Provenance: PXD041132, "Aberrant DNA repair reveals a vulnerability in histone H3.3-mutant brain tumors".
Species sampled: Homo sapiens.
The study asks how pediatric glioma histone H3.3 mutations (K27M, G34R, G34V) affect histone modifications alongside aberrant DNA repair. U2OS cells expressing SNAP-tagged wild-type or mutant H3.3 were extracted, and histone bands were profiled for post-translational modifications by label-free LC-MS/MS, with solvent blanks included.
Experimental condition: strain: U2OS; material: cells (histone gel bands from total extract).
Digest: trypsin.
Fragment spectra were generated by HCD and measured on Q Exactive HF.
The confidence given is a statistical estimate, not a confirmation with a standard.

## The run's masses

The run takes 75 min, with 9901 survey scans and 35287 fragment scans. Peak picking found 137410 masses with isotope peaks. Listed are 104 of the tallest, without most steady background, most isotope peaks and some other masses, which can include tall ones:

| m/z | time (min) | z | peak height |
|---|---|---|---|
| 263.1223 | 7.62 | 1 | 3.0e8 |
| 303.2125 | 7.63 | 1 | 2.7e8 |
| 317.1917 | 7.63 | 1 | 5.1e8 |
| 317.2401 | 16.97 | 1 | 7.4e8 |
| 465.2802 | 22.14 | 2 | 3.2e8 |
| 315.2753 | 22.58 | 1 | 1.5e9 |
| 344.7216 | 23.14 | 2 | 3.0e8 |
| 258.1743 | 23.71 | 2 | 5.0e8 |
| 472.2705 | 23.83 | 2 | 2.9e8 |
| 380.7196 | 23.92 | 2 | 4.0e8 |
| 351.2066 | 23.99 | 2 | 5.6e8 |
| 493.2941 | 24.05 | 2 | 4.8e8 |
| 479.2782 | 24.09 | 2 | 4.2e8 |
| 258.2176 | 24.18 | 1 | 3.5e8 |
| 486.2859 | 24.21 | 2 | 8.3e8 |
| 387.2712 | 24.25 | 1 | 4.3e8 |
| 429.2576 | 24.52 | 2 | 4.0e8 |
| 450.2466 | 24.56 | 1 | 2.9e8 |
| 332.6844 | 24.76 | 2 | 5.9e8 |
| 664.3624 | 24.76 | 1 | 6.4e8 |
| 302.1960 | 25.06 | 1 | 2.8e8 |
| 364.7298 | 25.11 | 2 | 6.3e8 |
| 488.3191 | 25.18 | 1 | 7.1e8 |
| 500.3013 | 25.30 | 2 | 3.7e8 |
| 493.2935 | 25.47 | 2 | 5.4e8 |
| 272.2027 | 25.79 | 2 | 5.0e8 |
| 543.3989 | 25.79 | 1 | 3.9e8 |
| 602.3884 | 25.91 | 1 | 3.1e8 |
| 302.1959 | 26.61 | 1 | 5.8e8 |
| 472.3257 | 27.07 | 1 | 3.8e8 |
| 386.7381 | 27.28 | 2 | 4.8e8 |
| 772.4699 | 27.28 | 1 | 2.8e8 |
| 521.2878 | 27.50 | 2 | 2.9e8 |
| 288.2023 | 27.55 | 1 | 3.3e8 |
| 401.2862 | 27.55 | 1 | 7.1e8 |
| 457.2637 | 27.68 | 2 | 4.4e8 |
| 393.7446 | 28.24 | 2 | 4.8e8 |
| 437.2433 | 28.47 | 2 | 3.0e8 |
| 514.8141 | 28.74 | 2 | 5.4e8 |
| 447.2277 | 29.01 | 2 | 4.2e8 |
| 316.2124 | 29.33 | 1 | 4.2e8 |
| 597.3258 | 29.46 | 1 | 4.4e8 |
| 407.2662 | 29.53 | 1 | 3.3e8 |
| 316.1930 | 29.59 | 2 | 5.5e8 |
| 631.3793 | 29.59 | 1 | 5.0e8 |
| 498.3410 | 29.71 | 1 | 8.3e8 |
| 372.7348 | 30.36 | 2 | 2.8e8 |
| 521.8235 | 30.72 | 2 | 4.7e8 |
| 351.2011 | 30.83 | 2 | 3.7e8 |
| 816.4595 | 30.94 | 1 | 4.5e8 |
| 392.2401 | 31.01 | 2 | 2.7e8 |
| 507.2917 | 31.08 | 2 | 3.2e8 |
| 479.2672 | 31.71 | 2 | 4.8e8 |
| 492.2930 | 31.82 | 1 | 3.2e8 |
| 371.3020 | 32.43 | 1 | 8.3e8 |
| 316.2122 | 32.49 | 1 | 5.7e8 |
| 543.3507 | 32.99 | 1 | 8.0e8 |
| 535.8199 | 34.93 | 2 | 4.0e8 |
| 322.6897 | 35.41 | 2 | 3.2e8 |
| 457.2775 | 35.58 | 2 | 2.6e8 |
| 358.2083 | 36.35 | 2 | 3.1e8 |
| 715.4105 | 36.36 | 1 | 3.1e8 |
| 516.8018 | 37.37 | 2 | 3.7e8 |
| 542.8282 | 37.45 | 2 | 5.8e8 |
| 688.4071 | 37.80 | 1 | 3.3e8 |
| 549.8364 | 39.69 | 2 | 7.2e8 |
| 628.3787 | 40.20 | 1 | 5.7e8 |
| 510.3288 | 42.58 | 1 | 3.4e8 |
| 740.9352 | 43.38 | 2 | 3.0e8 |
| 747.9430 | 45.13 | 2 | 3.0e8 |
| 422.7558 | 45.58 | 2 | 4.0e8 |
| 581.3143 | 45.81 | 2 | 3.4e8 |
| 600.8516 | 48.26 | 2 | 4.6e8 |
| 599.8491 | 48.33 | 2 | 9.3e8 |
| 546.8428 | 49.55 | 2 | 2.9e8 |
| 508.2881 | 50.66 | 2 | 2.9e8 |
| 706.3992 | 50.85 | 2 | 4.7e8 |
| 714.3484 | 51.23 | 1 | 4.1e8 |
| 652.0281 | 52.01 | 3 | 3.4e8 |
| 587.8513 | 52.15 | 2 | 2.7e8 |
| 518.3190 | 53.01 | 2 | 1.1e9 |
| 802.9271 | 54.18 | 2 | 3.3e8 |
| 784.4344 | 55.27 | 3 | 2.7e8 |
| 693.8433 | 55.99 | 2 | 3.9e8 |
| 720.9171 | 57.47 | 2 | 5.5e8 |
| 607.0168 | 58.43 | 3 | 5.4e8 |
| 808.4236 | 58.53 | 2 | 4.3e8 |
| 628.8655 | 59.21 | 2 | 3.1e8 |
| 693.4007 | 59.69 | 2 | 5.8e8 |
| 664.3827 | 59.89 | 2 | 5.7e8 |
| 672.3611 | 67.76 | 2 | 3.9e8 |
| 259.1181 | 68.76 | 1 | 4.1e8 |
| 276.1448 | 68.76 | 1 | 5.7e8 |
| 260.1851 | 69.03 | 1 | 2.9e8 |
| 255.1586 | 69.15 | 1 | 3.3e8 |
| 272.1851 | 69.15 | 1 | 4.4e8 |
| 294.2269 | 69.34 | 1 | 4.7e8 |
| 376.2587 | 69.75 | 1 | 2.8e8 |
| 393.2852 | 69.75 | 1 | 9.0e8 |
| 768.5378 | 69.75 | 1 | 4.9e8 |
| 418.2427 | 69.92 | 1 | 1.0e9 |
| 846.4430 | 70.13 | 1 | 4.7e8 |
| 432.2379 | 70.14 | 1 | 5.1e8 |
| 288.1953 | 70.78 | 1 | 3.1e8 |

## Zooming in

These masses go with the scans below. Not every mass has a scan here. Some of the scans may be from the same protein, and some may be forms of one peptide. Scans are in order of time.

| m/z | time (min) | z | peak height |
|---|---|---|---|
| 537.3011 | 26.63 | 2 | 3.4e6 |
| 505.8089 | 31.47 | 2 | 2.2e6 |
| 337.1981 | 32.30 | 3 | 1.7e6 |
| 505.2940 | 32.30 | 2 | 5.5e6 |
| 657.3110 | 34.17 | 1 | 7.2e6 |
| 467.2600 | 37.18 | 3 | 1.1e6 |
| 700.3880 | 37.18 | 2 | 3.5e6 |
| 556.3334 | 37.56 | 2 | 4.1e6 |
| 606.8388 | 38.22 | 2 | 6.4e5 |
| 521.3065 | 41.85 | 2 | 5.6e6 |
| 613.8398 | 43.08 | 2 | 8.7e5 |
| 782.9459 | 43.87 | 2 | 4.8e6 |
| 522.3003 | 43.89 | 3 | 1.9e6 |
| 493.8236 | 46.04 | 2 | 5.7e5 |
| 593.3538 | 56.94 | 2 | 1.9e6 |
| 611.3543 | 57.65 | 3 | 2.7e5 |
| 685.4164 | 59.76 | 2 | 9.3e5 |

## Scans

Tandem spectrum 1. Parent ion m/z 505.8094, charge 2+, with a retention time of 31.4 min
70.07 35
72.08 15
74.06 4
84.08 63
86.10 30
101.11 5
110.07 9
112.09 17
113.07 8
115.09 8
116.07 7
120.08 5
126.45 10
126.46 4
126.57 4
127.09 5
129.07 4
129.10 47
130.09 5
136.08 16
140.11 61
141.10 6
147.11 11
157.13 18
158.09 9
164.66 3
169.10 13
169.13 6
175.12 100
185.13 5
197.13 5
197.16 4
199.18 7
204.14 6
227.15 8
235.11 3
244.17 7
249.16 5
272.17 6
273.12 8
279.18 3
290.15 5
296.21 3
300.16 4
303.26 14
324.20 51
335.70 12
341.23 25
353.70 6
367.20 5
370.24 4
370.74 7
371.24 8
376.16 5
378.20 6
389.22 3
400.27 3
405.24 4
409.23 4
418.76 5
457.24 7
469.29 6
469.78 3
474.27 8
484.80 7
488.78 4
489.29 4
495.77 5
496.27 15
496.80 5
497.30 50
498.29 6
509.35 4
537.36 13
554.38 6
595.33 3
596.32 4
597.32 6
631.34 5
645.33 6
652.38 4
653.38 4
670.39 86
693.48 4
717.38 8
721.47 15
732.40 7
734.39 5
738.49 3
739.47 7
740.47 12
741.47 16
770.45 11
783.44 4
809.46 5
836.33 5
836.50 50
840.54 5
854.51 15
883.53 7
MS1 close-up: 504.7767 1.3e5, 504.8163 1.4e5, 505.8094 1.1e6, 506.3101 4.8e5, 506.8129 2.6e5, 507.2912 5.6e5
Best hit: K(+56.03)RPVK(+56.03)DR, fairly high, 85% / anything else, very low, 15%
Source protein: Phosphorylated adapter RNA export protein (PHAX, Q9H814)
Fragment annotation:
* 175.12 = y1
* 670.39 = y5
* 324.20 = b2-NH3
* 497.30 = parent-NH3(2+)
* 836.50 = b6
* 70.07 = imm(P)
* 341.23 = b2
* 157.13 = a1
* 112.09 = imm(R-NH3)
* 496.27 = internal PVK(+56.03)D
* 721.47 = b5
* 72.08 = imm(V)
* 537.36 = b4
* 335.70 = y5(2+)
* 158.09 = y1-NH3
* 273.12 = y2-NH3
* 474.27 = y3
* 457.24 = y3-NH3
* 169.13 = internal PV-CO
* 496.80 = parent-H2O(2+)
* 290.15 = y2
* 809.46 = y6-NH3
* 418.76 = b6(2+)
* 197.13 = internal PV
* 509.35 = a4
* 300.16 = internal K(+56.03)D
* 405.24 = y6-NH3(2+)
* 693.48 = a5
* 652.38 = y5-H2O

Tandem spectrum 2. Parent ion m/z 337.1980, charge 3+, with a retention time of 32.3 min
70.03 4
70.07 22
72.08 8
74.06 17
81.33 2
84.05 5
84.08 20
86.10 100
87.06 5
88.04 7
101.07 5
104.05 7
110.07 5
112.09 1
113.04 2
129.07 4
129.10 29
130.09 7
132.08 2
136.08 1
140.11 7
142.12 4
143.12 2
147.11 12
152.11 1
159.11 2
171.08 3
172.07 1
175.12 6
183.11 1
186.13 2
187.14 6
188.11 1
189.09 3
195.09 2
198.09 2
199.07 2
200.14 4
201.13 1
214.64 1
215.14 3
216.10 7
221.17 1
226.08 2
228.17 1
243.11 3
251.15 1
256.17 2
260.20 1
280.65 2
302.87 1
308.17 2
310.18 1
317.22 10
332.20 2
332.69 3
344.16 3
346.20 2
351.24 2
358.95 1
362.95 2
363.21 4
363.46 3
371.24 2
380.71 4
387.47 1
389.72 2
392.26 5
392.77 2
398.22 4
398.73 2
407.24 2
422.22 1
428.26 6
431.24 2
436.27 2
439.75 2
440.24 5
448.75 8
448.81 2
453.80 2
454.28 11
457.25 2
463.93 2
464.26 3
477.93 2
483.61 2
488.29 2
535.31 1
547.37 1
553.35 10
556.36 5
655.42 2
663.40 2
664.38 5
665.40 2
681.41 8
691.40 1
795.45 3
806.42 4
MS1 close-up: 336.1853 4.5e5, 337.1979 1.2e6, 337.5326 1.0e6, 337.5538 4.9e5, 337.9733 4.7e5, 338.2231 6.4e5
Best hit: ITNQVHGLK, high, 99%
Source protein: 26S proteasome non-ATPase regulatory subunit 7 (PSMD7, P51665)
Fragment annotation:
* 86.10 = imm(L/I)
* 129.10 = y1-H2O
* 84.08 = imm(K-NH3)
* 74.06 = y1(2+)
* 147.11 = y1
* 454.28 = y4
* 317.22 = y3
* 553.35 = y5
* 448.75 = y8(2+)
* 681.41 = y6
* 72.08 = imm(V)
* 130.09 = y1-NH3
* 216.10 = internal TN
* 187.14 = a2
* 87.06 = imm(N)
* 110.07 = imm(H)
* 440.24 = y8-NH3(2+)
* 84.05 = imm(Q-NH3)
* 101.07 = imm(Q)
* 664.38 = y6-NH3
* 398.22 = y7(2+)
* 243.11 = internal NQ
* 344.16 = internal TNQ
* 795.45 = y7
* 215.14 = b2
* 332.69 = y6-NH3(2+)
* 389.72 = y7-NH3(2+)
* 439.75 = y8-H2O(2+)
* 195.09 = internal HG
* 308.17 = internal HGL
* 198.09 = internal TN-H2O
* 436.27 = y4-H2O
* 407.24 = internal VHGL
* 159.11 = y3(2+)
* 188.11 = internal TN-CO
* 260.20 = y2

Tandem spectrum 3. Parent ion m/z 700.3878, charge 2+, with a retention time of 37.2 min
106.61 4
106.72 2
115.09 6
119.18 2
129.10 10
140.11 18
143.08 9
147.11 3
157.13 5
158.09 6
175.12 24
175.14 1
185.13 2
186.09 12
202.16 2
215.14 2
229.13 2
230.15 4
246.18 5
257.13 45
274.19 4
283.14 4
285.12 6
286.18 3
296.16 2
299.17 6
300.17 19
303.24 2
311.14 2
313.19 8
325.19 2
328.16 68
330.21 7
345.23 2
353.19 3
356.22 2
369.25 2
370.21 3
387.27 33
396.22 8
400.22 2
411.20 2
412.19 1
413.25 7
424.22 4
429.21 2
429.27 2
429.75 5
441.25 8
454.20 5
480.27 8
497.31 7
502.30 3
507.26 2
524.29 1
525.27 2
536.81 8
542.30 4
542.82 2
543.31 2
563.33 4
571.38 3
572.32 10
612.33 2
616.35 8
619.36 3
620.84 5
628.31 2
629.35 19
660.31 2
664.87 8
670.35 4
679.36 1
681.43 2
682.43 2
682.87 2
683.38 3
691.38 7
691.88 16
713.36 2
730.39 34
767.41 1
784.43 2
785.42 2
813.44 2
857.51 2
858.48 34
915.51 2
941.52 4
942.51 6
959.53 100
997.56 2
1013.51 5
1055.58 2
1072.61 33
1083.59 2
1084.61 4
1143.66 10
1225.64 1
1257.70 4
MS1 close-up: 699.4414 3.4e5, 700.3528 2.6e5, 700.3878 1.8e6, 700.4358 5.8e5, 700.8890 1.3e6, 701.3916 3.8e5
Best hit: AANAITKNNDLVR, high, 99%
Source protein: Tropomodulin-3 (TMOD3, Q9NYL9)
Fragment annotation:
* 959.53 = y8
* 328.16 = b4
* 257.13 = b3
* 730.39 = y6
* 858.48 = y7
* 1072.61 = y9
* 387.27 = y3
* 175.12 = y1
* 300.17 = a4
* 629.35 = y11(2+)
* 691.88 = parent-NH3(2+)
* 186.09 = internal AN
* 572.32 = y10(2+)
* 1143.66 = y10
* 143.08 = b2
* 616.35 = y5
* 480.27 = y8(2+)
* 441.25 = b5
* 536.81 = y9(2+)
* 664.87 = y12(2+)
* 413.25 = a5
* 691.38 = parent-H2O(2+)
* 115.09 = a2
* 942.51 = y8-NH3
* 158.09 = y1-NH3
* 299.17 = internal NAI
* 620.84 = y11-NH3(2+)
* 429.75 = y7(2+)
* 1013.51 = b10
* 157.13 = internal AI-CO
* 542.30 = b6
* 274.19 = y2
* 230.15 = internal TK
* 1257.70 = y11
* 424.22 = b5-NH3
* 563.33 = y10-H2O(2+)
* 941.52 = y8-H2O
* 370.21 = internal ANAI
* 286.18 = internal AIT
* 502.30 = y4
* 229.13 = a3
* 1055.58 = y9-NH3
* 713.36 = y6-NH3
* 507.26 = b10(2+)
* 525.27 = b6-NH3
* 185.13 = internal AI
* 215.14 = internal IT
* 400.22 = internal NAIT
* 311.14 = b4-NH3
* 202.16 = internal TK-CO
* 784.43 = b8
* 767.41 = b8-NH3
* 524.29 = b6-H2O

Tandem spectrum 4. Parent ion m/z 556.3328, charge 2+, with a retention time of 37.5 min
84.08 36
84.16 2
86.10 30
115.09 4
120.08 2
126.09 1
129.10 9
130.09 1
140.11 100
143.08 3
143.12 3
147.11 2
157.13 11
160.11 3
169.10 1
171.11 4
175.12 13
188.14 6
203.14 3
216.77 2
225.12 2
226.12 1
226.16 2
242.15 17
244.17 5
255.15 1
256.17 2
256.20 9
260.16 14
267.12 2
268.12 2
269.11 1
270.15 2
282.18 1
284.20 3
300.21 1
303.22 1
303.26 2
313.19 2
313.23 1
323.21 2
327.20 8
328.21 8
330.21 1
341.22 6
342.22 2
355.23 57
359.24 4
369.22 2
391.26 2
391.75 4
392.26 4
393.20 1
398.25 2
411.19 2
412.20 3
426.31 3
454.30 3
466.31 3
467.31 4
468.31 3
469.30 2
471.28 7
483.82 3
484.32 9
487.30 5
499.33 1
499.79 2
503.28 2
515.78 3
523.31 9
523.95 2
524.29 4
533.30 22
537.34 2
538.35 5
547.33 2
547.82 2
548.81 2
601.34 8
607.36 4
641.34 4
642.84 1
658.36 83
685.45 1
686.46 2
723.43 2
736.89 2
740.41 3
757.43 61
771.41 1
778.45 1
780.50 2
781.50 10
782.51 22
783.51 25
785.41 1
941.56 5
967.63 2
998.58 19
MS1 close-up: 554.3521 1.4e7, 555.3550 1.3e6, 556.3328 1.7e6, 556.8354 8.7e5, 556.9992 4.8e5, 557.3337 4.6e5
Best hit: IGK(+56.03)VGNQK(+56.03)R, fairly high, 90%
Source protein: 26S proteasome non-ATPase regulatory subunit 7 (PSMD7, P51665)
Fragment annotation:
* 658.36 = y5
* 757.43 = y6
* 355.23 = b3
* 86.10 = imm(L/I)
* 998.58 = y8
* 242.15 = internal GK(+56.03)
* 175.12 = y1
* 256.20 = internal K(+56.03)V-CO
* 601.34 = y4
* 471.28 = y7(2+)
* 341.22 = internal GK(+56.03)V
* 487.30 = y3
* 941.56 = y7
* 171.11 = b2
* 607.36 = b6-H2O
* 641.34 = y5-NH3
* 359.24 = y2
* 426.31 = a4
* 740.41 = y6-NH3
* 284.20 = internal K(+56.03)V
* 143.12 = a2
* 454.30 = b4
* 547.33 = parent-H2O(2+)
* 547.82 = parent-NH3(2+)
* 342.22 = y2-NH3
* 499.79 = y8(2+)
* 256.17 = b5(2+)
* 313.19 = b6(2+)

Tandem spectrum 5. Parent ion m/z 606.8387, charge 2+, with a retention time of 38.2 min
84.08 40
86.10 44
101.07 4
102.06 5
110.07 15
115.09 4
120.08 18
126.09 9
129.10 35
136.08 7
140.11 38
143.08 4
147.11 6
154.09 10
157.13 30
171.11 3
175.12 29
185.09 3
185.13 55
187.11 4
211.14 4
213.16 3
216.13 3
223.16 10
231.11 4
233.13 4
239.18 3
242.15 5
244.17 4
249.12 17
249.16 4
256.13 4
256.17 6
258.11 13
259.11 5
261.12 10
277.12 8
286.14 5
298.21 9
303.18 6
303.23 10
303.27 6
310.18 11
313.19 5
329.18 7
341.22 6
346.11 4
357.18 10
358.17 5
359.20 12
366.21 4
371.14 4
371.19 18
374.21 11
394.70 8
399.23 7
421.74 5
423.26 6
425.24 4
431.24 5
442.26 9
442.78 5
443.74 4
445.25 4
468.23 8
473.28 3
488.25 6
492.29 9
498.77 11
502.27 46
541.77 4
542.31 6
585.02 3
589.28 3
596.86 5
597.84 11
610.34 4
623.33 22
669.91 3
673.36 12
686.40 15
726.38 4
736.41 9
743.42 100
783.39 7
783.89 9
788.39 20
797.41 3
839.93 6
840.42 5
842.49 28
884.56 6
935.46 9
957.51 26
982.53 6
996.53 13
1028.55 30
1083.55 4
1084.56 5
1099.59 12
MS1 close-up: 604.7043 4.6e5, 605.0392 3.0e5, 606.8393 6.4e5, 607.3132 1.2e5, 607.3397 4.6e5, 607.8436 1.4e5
Best hit: LAADVGK(+56.03)GAAQR, fairly high, 90%
Source protein: ADP/ATP translocase 1 (SLC25A4, P12235)
Fragment annotation:
* 743.42 = y7
* 185.13 = b2
* 502.27 = y5
* 86.10 = imm(L/I)
* 1028.55 = y10
* 157.13 = a2
* 175.12 = y1
* 842.49 = y8
* 957.51 = y9
* 371.19 = b4
* 686.40 = y6
* 258.11 = internal AAD
* 1099.59 = y11
* 374.21 = y3
* 597.84 = parent-H2O(2+)
* 357.18 = internal AADV
* 256.17 = b3
* 341.22 = internal VGK(+56.03)
* 303.18 = y2
* 313.19 = internal K(+56.03)GA
* 286.14 = internal ADV
* 421.74 = y8(2+)
* 242.15 = internal GK(+56.03)
* 115.09 = internal AA-CO
* 445.25 = y4
* 101.07 = imm(Q)
* 143.08 = internal AA

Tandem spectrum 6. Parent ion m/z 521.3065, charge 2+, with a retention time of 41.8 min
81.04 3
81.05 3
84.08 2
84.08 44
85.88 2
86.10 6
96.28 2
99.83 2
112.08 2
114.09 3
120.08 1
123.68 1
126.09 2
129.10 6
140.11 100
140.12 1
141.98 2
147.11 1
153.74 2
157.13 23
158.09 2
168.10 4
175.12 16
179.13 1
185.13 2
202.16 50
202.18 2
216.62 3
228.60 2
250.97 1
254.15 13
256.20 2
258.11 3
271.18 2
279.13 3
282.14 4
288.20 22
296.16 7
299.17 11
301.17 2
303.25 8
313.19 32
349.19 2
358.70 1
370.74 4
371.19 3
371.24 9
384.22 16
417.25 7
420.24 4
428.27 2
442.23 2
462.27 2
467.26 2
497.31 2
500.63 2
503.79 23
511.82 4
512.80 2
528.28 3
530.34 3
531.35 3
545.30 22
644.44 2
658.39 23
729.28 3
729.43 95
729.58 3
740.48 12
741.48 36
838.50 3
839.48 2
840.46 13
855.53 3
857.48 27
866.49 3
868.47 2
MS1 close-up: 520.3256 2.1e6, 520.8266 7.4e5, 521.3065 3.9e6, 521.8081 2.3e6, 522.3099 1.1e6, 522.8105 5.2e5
Best hit: K(+56.03)QAIQELR, medium, 80% / (+56.03)-KQAIQELR, very low, 10%
The fragments leave the site open.
Source protein: Large ribosomal subunit protein mL38 (MRPL38, Q96DV4)
Fragment annotation (top candidate):
* 729.43 = y6
* 313.19 = b2
* 857.48 = y7
* 658.39 = y5
* 157.13 = a1
* 545.30 = y4
* 288.20 = y2
* 175.12 = y1
* 384.22 = b3
* 840.46 = y7-NH3
* 417.25 = y3
* 296.16 = b2-NH3
* 86.10 = imm(L/I)
* 420.24 = y7-H2O(2+)
* 371.19 = internal IQE
* 258.11 = internal QE
* 528.28 = y4-NH3
* 512.80 = parent-NH3(2+)
* 839.48 = y7-H2O
* 271.18 = y2-NH3
* 158.09 = y1-NH3
* 185.13 = internal AI
* 442.23 = internal AIQE
* 497.31 = b4

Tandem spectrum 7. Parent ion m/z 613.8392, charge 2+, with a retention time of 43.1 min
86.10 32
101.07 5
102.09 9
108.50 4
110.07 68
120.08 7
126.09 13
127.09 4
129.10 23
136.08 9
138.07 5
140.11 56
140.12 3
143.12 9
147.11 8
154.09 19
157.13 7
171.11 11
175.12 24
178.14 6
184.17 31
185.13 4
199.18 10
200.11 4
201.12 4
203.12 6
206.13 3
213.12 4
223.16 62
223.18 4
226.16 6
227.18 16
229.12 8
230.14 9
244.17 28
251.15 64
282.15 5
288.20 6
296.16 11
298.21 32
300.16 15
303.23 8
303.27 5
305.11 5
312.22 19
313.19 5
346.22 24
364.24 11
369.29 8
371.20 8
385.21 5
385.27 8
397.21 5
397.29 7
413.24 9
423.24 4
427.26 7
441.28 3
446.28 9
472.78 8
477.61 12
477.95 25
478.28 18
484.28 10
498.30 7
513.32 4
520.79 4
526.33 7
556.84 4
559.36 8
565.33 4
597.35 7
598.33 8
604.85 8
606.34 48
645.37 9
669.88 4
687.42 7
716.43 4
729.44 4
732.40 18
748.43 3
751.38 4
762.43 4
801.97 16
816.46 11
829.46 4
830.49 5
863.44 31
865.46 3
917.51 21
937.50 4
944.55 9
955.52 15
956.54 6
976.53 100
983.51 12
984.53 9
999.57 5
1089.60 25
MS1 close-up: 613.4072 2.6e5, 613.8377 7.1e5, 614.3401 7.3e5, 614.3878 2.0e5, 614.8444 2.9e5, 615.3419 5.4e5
Best hit: HLLMSQQTLR, high, 99%
Source protein: Putative ribosome-binding factor A, mitochondrial (RBFA, Q8N0V3)
Fragment annotation:
* 976.53 = y8
* 110.07 = imm(H)
* 251.15 = b2
* 223.16 = a2
* 86.10 = imm(L/I)
* 863.44 = y7
* 1089.60 = y9
* 346.22 = b3-H2O
* 175.12 = y1
* 732.40 = y6
* 364.24 = b3
* 645.37 = y5
* 288.20 = y2
* 101.07 = imm(Q)

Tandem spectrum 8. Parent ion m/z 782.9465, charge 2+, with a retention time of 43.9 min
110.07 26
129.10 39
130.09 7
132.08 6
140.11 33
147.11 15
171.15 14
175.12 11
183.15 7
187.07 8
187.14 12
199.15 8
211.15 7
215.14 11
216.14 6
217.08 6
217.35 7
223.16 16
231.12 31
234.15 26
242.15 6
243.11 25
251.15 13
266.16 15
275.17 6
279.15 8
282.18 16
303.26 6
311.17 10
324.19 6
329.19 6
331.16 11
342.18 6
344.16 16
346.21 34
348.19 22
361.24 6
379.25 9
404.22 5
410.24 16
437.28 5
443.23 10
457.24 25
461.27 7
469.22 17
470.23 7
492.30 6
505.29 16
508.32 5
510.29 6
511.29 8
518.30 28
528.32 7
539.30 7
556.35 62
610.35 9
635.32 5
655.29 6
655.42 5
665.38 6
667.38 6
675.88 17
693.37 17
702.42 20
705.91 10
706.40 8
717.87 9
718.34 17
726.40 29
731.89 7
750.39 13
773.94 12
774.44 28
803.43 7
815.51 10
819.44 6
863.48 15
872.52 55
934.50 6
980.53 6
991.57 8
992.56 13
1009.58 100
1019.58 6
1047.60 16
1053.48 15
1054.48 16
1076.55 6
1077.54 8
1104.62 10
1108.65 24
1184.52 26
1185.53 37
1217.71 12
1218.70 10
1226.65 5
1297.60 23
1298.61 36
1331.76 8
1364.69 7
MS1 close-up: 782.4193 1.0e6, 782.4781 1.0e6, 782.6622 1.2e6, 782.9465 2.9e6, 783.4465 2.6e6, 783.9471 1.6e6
Relative to scan 2, the neutral mass is about 555.31 Da heavier. Recurring here: scan 2's b2 and y1. Moved by the same mass, divided by the ion's charge: that scan's y2 to 815.51 (y7 here), y3 to 872.52 (y8 here), y4 to 1009.58 (y9 here), y5 to 1108.65 (y10 here), y7(2+) to 675.88 (y12(2+) here).
Best hit: ITNQVHGLK(+56.03)GLNSK, fairly high, 90%
Source protein: 26S proteasome non-ATPase regulatory subunit 7 (PSMD7, P51665)
Fragment annotation:
* 1009.58 = y9
* 872.52 = y8
* 129.10 = y1-H2O
* 726.40 = y13(2+)
* 774.44 = parent-NH3(2+)
* 518.30 = y5
* 110.07 = imm(H)
* 234.15 = y2
* 457.24 = b4
* 243.11 = internal NQ
* 1108.65 = y10
* 348.19 = y3
* 702.42 = y6
* 693.37 = b6
* 675.88 = y12(2+)
* 1047.60 = b9
* 505.29 = y9(2+)
* 344.16 = internal TNQ
* 147.11 = y1
* 863.48 = b8
* 750.39 = b7
* 992.56 = y9-NH3
* 773.94 = parent-H2O(2+)
* 1217.71 = b11
* 187.14 = a2
* 331.16 = y3-NH3
* 215.14 = b2
* 815.51 = y7
* 1104.62 = b10
* 1218.70 = y11-H2O
* 443.23 = internal TNQV
* 311.17 = b3-H2O
* 610.35 = y11-NH3(2+)
* 991.57 = y9-H2O
* 1331.76 = b12
* 130.09 = y1-NH3
* 461.27 = y4
* 216.14 = y2-H2O
* 329.19 = b3
* 342.18 = internal NQV
* 242.15 = internal K(+56.03)G
* 492.30 = internal HGLK(+56.03)

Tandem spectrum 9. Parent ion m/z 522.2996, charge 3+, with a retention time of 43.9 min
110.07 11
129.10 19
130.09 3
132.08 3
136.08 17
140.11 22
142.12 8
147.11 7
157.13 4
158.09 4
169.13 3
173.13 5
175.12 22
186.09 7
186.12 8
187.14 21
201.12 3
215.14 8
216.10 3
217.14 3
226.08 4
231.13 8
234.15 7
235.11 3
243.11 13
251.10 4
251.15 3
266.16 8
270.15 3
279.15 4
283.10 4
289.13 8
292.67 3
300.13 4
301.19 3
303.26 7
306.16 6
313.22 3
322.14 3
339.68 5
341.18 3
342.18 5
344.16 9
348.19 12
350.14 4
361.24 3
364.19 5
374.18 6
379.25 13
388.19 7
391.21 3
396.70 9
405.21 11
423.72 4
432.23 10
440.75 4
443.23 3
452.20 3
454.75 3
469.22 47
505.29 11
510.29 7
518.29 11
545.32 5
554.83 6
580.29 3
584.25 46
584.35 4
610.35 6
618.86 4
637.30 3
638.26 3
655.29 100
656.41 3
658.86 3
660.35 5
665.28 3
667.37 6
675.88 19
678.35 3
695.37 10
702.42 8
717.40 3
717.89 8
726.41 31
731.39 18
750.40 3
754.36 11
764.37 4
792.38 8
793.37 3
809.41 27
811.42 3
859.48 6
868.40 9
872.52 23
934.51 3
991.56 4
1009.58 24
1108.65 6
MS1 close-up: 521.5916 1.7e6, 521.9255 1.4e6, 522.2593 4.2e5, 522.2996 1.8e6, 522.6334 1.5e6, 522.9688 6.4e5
The same neutral mass as scan 8, at another charge and at about the same time. The peaks in common include scan 8's y5, y6, y8, y9, y9(2+), y10, y12(2+) and y13(2+).
Best hit: ITNQVHGLK(+56.03)GLNSK, fairly high, 85% / anything else, very low, 15%
Source protein: 26S proteasome non-ATPase regulatory subunit 7 (PSMD7, P51665)
Fragment annotation:
* 726.41 = y13(2+)
* 1009.58 = y9
* 872.52 = y8
* 187.14 = a2
* 675.88 = y12(2+)
* 129.10 = y1-H2O
* 348.19 = y3
* 110.07 = imm(H)
* 505.29 = y9(2+)
* 518.29 = y5
* 344.16 = internal TNQ
* 717.89 = y13-NH3(2+)
* 702.42 = y6
* 215.14 = b2
* 147.11 = y1
* 234.15 = y2
* 554.83 = y10(2+)
* 667.37 = y12-NH3(2+)
* 610.35 = y11-NH3(2+)
* 1108.65 = y10
* 342.18 = internal NQV
* 618.86 = y11(2+)
* 991.56 = y9-H2O
* 423.72 = b8-NH3(2+)
* 717.40 = y13-H2O(2+)
* 130.09 = y1-NH3
* 750.40 = b7
* 443.23 = internal TNQV
* 301.19 = a3

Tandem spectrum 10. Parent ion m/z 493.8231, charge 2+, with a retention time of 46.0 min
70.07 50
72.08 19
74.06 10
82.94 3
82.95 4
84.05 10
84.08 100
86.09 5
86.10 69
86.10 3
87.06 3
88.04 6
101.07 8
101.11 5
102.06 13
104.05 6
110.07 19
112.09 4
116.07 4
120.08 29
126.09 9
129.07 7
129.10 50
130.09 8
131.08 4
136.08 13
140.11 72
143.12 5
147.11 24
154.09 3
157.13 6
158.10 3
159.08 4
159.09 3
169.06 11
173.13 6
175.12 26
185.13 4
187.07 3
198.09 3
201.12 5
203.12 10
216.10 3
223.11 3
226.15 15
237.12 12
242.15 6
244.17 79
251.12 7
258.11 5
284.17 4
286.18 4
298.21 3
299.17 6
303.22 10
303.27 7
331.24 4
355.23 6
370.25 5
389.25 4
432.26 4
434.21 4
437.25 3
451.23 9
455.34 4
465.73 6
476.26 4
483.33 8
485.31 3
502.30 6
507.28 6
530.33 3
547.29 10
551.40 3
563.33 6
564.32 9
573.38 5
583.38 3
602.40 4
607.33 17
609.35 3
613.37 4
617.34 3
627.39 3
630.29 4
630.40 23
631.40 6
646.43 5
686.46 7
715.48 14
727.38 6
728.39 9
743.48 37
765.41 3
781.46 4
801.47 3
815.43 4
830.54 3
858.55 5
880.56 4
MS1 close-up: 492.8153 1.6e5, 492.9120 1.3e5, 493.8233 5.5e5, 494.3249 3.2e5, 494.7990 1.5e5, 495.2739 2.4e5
Best hit: K(+56.03)GKIFIPK, low, 60% / KGK(+56.03)IFIPK, very low, 30%
The fragments leave the site open.
Source protein: Tropomodulin-3 (TMOD3, Q9NYL9)
Fragment annotation (top candidate):
* 84.08 = imm(K-NH3)
* 244.17 = y2
* 86.10 = imm(L/I)
* 70.07 = imm(P)
* 129.10 = y1-H2O
* 743.48 = b6
* 120.08 = imm(F)
* 147.11 = y1
* 630.40 = b5
* 226.15 = y2-H2O
* 483.33 = b4
* 130.09 = y1-NH3
* 157.13 = a1
* 242.15 = b2
* 101.11 = imm(K)
* 370.25 = b3
* 455.34 = a4
* 389.25 = internal KIF
* 613.37 = b5-NH3
* 602.40 = a5
* 485.31 = parent-NH3(2+)

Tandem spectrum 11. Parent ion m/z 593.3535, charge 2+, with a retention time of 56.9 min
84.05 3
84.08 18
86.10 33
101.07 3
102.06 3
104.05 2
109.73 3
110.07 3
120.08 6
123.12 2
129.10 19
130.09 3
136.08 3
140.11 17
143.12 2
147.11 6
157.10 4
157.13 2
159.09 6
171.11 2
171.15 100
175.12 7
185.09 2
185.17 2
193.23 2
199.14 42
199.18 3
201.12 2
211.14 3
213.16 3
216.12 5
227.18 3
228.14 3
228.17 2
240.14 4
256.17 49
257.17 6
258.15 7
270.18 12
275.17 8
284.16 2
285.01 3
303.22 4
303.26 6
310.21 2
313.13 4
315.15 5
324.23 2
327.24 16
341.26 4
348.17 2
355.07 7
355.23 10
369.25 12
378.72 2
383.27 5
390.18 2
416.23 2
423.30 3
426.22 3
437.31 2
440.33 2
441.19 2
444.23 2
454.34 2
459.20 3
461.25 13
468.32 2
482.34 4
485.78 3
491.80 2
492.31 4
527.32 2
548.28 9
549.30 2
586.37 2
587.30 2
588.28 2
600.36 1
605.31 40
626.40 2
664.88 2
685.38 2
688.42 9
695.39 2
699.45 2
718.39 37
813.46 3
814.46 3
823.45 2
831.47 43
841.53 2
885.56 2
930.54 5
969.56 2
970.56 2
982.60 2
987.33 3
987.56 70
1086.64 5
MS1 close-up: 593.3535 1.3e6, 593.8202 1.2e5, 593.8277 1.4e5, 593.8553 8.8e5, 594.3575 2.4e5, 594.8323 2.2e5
Best hit: VVGVLLGSWQK, high, 99%
Source protein: 26S proteasome non-ATPase regulatory subunit 7 (PSMD7, P51665)
Fragment annotation:
* 171.15 = a2
* 987.56 = y9
* 256.17 = b3
* 831.47 = y7
* 199.14 = b2
* 605.31 = y5
* 718.39 = y6
* 86.10 = imm(L/I)
* 129.10 = y1-H2O
* 84.08 = imm(K-NH3)
* 327.24 = a4
* 461.25 = y3
* 369.25 = internal VGVL
* 270.18 = internal GVL
* 355.23 = b4
* 548.28 = y4
* 275.17 = y2
* 258.15 = y2-NH3
* 147.11 = y1
* 159.09 = imm(W)
* 1086.64 = y10
* 383.27 = internal GVLL
* 315.15 = internal WQ
* 930.54 = y8
* 157.10 = internal VG
* 459.20 = internal GSWQ
* 199.18 = internal LL-CO
* 130.09 = y1-NH3
* 101.07 = imm(Q)
* 84.05 = imm(Q-NH3)
* 813.46 = y7-H2O
* 227.18 = internal LL
* 213.16 = internal VL
* 444.23 = y3-NH3
* 468.32 = b5
* 143.12 = internal LG-CO
* 171.11 = internal LG
* 969.56 = y9-H2O
* 228.17 = a3
* 587.30 = y5-H2O
* 185.17 = internal VL-CO
* 588.28 = y5-NH3

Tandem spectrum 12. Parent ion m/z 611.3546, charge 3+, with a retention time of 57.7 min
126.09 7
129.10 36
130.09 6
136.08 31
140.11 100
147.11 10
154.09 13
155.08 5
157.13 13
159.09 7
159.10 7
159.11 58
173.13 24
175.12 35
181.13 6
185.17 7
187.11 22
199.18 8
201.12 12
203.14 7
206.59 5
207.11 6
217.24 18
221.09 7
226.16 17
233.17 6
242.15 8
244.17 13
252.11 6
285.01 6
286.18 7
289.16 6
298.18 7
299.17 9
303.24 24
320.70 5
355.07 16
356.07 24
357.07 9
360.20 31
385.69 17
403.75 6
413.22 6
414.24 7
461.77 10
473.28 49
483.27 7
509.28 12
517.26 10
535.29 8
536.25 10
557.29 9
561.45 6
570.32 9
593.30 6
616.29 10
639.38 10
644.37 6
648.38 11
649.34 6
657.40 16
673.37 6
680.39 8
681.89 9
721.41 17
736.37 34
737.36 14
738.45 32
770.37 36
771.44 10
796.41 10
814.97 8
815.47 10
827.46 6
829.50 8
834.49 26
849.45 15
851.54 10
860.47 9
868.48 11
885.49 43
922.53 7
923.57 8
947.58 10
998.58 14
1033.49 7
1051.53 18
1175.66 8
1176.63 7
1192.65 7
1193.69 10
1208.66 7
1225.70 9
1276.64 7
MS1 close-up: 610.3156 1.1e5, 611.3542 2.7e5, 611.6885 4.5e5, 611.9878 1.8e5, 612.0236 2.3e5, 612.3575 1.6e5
Best hit: SVVALHNLINNK(+56.03)IANR, fairly high, 90%
Source protein: 26S proteasome non-ATPase regulatory subunit 7 (PSMD7, P51665)
Fragment annotation:
* 159.11 = a2
* 473.28 = y4
* 885.49 = y7
* 175.12 = y1
* 360.20 = y3
* 834.49 = b8
* 187.11 = b2
* 721.41 = b7
* 657.40 = y5
* 998.58 = y8
* 868.48 = y7-NH3
* 947.58 = b9
* 771.44 = y6
* 815.47 = y14-NH3(2+) iso1
* 681.89 = y11(2+)
* 299.17 = internal IAN
* 1225.70 = y10
* 680.39 = b12(2+)
* 1175.66 = b11
* 814.97 = y14-NH3(2+)
* 1208.66 = y10-NH3
* 286.18 = b3
* 289.16 = y2
* 673.37 = y11-NH3(2+)
* 320.70 = y5-NH3(2+)

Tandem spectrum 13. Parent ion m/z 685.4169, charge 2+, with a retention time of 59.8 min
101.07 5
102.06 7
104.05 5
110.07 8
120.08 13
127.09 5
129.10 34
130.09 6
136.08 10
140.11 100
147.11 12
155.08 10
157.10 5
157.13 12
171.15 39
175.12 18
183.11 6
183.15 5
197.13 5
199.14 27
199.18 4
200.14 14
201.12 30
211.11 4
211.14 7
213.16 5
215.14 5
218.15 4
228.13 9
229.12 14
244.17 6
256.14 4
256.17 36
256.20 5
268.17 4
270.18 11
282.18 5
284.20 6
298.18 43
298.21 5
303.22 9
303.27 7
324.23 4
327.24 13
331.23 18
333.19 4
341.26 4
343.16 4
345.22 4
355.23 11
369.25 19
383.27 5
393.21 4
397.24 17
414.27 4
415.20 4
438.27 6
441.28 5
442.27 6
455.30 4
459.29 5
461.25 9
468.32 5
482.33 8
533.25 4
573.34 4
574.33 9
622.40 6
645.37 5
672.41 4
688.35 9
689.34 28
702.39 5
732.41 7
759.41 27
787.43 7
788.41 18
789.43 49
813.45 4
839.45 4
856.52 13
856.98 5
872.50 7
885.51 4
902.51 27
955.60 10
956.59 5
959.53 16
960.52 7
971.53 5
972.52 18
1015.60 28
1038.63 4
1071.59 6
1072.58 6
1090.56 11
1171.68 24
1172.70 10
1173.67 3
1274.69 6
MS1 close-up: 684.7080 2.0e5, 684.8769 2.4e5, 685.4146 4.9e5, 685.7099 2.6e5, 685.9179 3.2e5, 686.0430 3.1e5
Relative to scan 11, this peptide measures about 184.13 Da heavier. Shared peaks include that scan's b2, b3, b4, b5 and y1. Shifted by that mass: that scan's y2 to 459.29 (y3 here), y3 to 645.37 (y4 here), y4 to 732.41 (y5 here), y5 to 789.43 (y6 here), y6 to 902.51 (y7 here).
Best hit: VVGVLLGSWQK(+56.03)K, fairly high, 90%
Source protein: 26S proteasome non-ATPase regulatory subunit 7 (PSMD7, P51665)
Fragment annotation:
* 789.43 = y6
* 171.15 = a2
* 256.17 = b3
* 129.10 = y1-H2O
* 1015.60 = y8
* 902.51 = y7
* 199.14 = b2
* 1171.68 = y10
* 369.25 = internal VGVL
* 331.23 = y2
* 327.24 = a4
* 147.11 = y1
* 355.23 = b4
* 270.18 = internal GVL
* 732.41 = y5
* 442.27 = y3-NH3
* 284.20 = internal LLG
* 130.09 = y1-NH3
* 645.37 = y4
* 468.32 = b5
* 101.07 = imm(Q)
* 459.29 = y3
* 441.28 = y3-H2O

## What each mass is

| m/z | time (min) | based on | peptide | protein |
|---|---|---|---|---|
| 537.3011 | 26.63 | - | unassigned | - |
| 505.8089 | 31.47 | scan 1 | K(+56.03)RPVK(+56.03)DR | PHAX |
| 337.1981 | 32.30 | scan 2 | ITNQVHGLK | PSMD7 |
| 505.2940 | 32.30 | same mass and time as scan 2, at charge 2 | ITNQVHGLK | PSMD7 |
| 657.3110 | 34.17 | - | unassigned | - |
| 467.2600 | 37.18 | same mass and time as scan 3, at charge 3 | AANAITKNNDLVR | TMOD3 |
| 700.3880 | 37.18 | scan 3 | AANAITKNNDLVR | TMOD3 |
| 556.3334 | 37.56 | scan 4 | IGK(+56.03)VGNQK(+56.03)R | PSMD7 |
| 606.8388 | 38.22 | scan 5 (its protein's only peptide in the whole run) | LAADVGK(+56.03)GAAQR | SLC25A4 (rests on one peptide) |
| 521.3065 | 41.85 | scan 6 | K(+56.03)QAIQELR (site uncertain) | MRPL38 |
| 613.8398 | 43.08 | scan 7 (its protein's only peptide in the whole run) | HLLMSQQTLR | RBFA (rests on one peptide) |
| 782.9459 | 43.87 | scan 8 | ITNQVHGLK(+56.03)GLNSK | PSMD7 |
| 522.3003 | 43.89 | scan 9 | ITNQVHGLK(+56.03)GLNSK | PSMD7 |
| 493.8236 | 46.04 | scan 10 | K(+56.03)GKIFIPK (site uncertain) | TMOD3 |
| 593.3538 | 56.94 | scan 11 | VVGVLLGSWQK | PSMD7 |
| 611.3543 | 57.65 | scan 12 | SVVALHNLINNK(+56.03)IANR | PSMD7 |
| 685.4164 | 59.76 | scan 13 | VVGVLLGSWQK(+56.03)K | PSMD7 |

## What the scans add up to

- Scans 2, 4, 8, 9, 11, 12 and 13: 6 peptides of 26S proteasome non-ATPase regulatory subunit 7 (PSMD7, P51665). These scans cover residues 26-46, 191-204 and 268-283 of its 324 residues.
- Scans 3 and 10: 2 peptides of Tropomodulin-3 (TMOD3, Q9NYL9). These scans cover residues 94-101 and 331-343 of its 352 residues.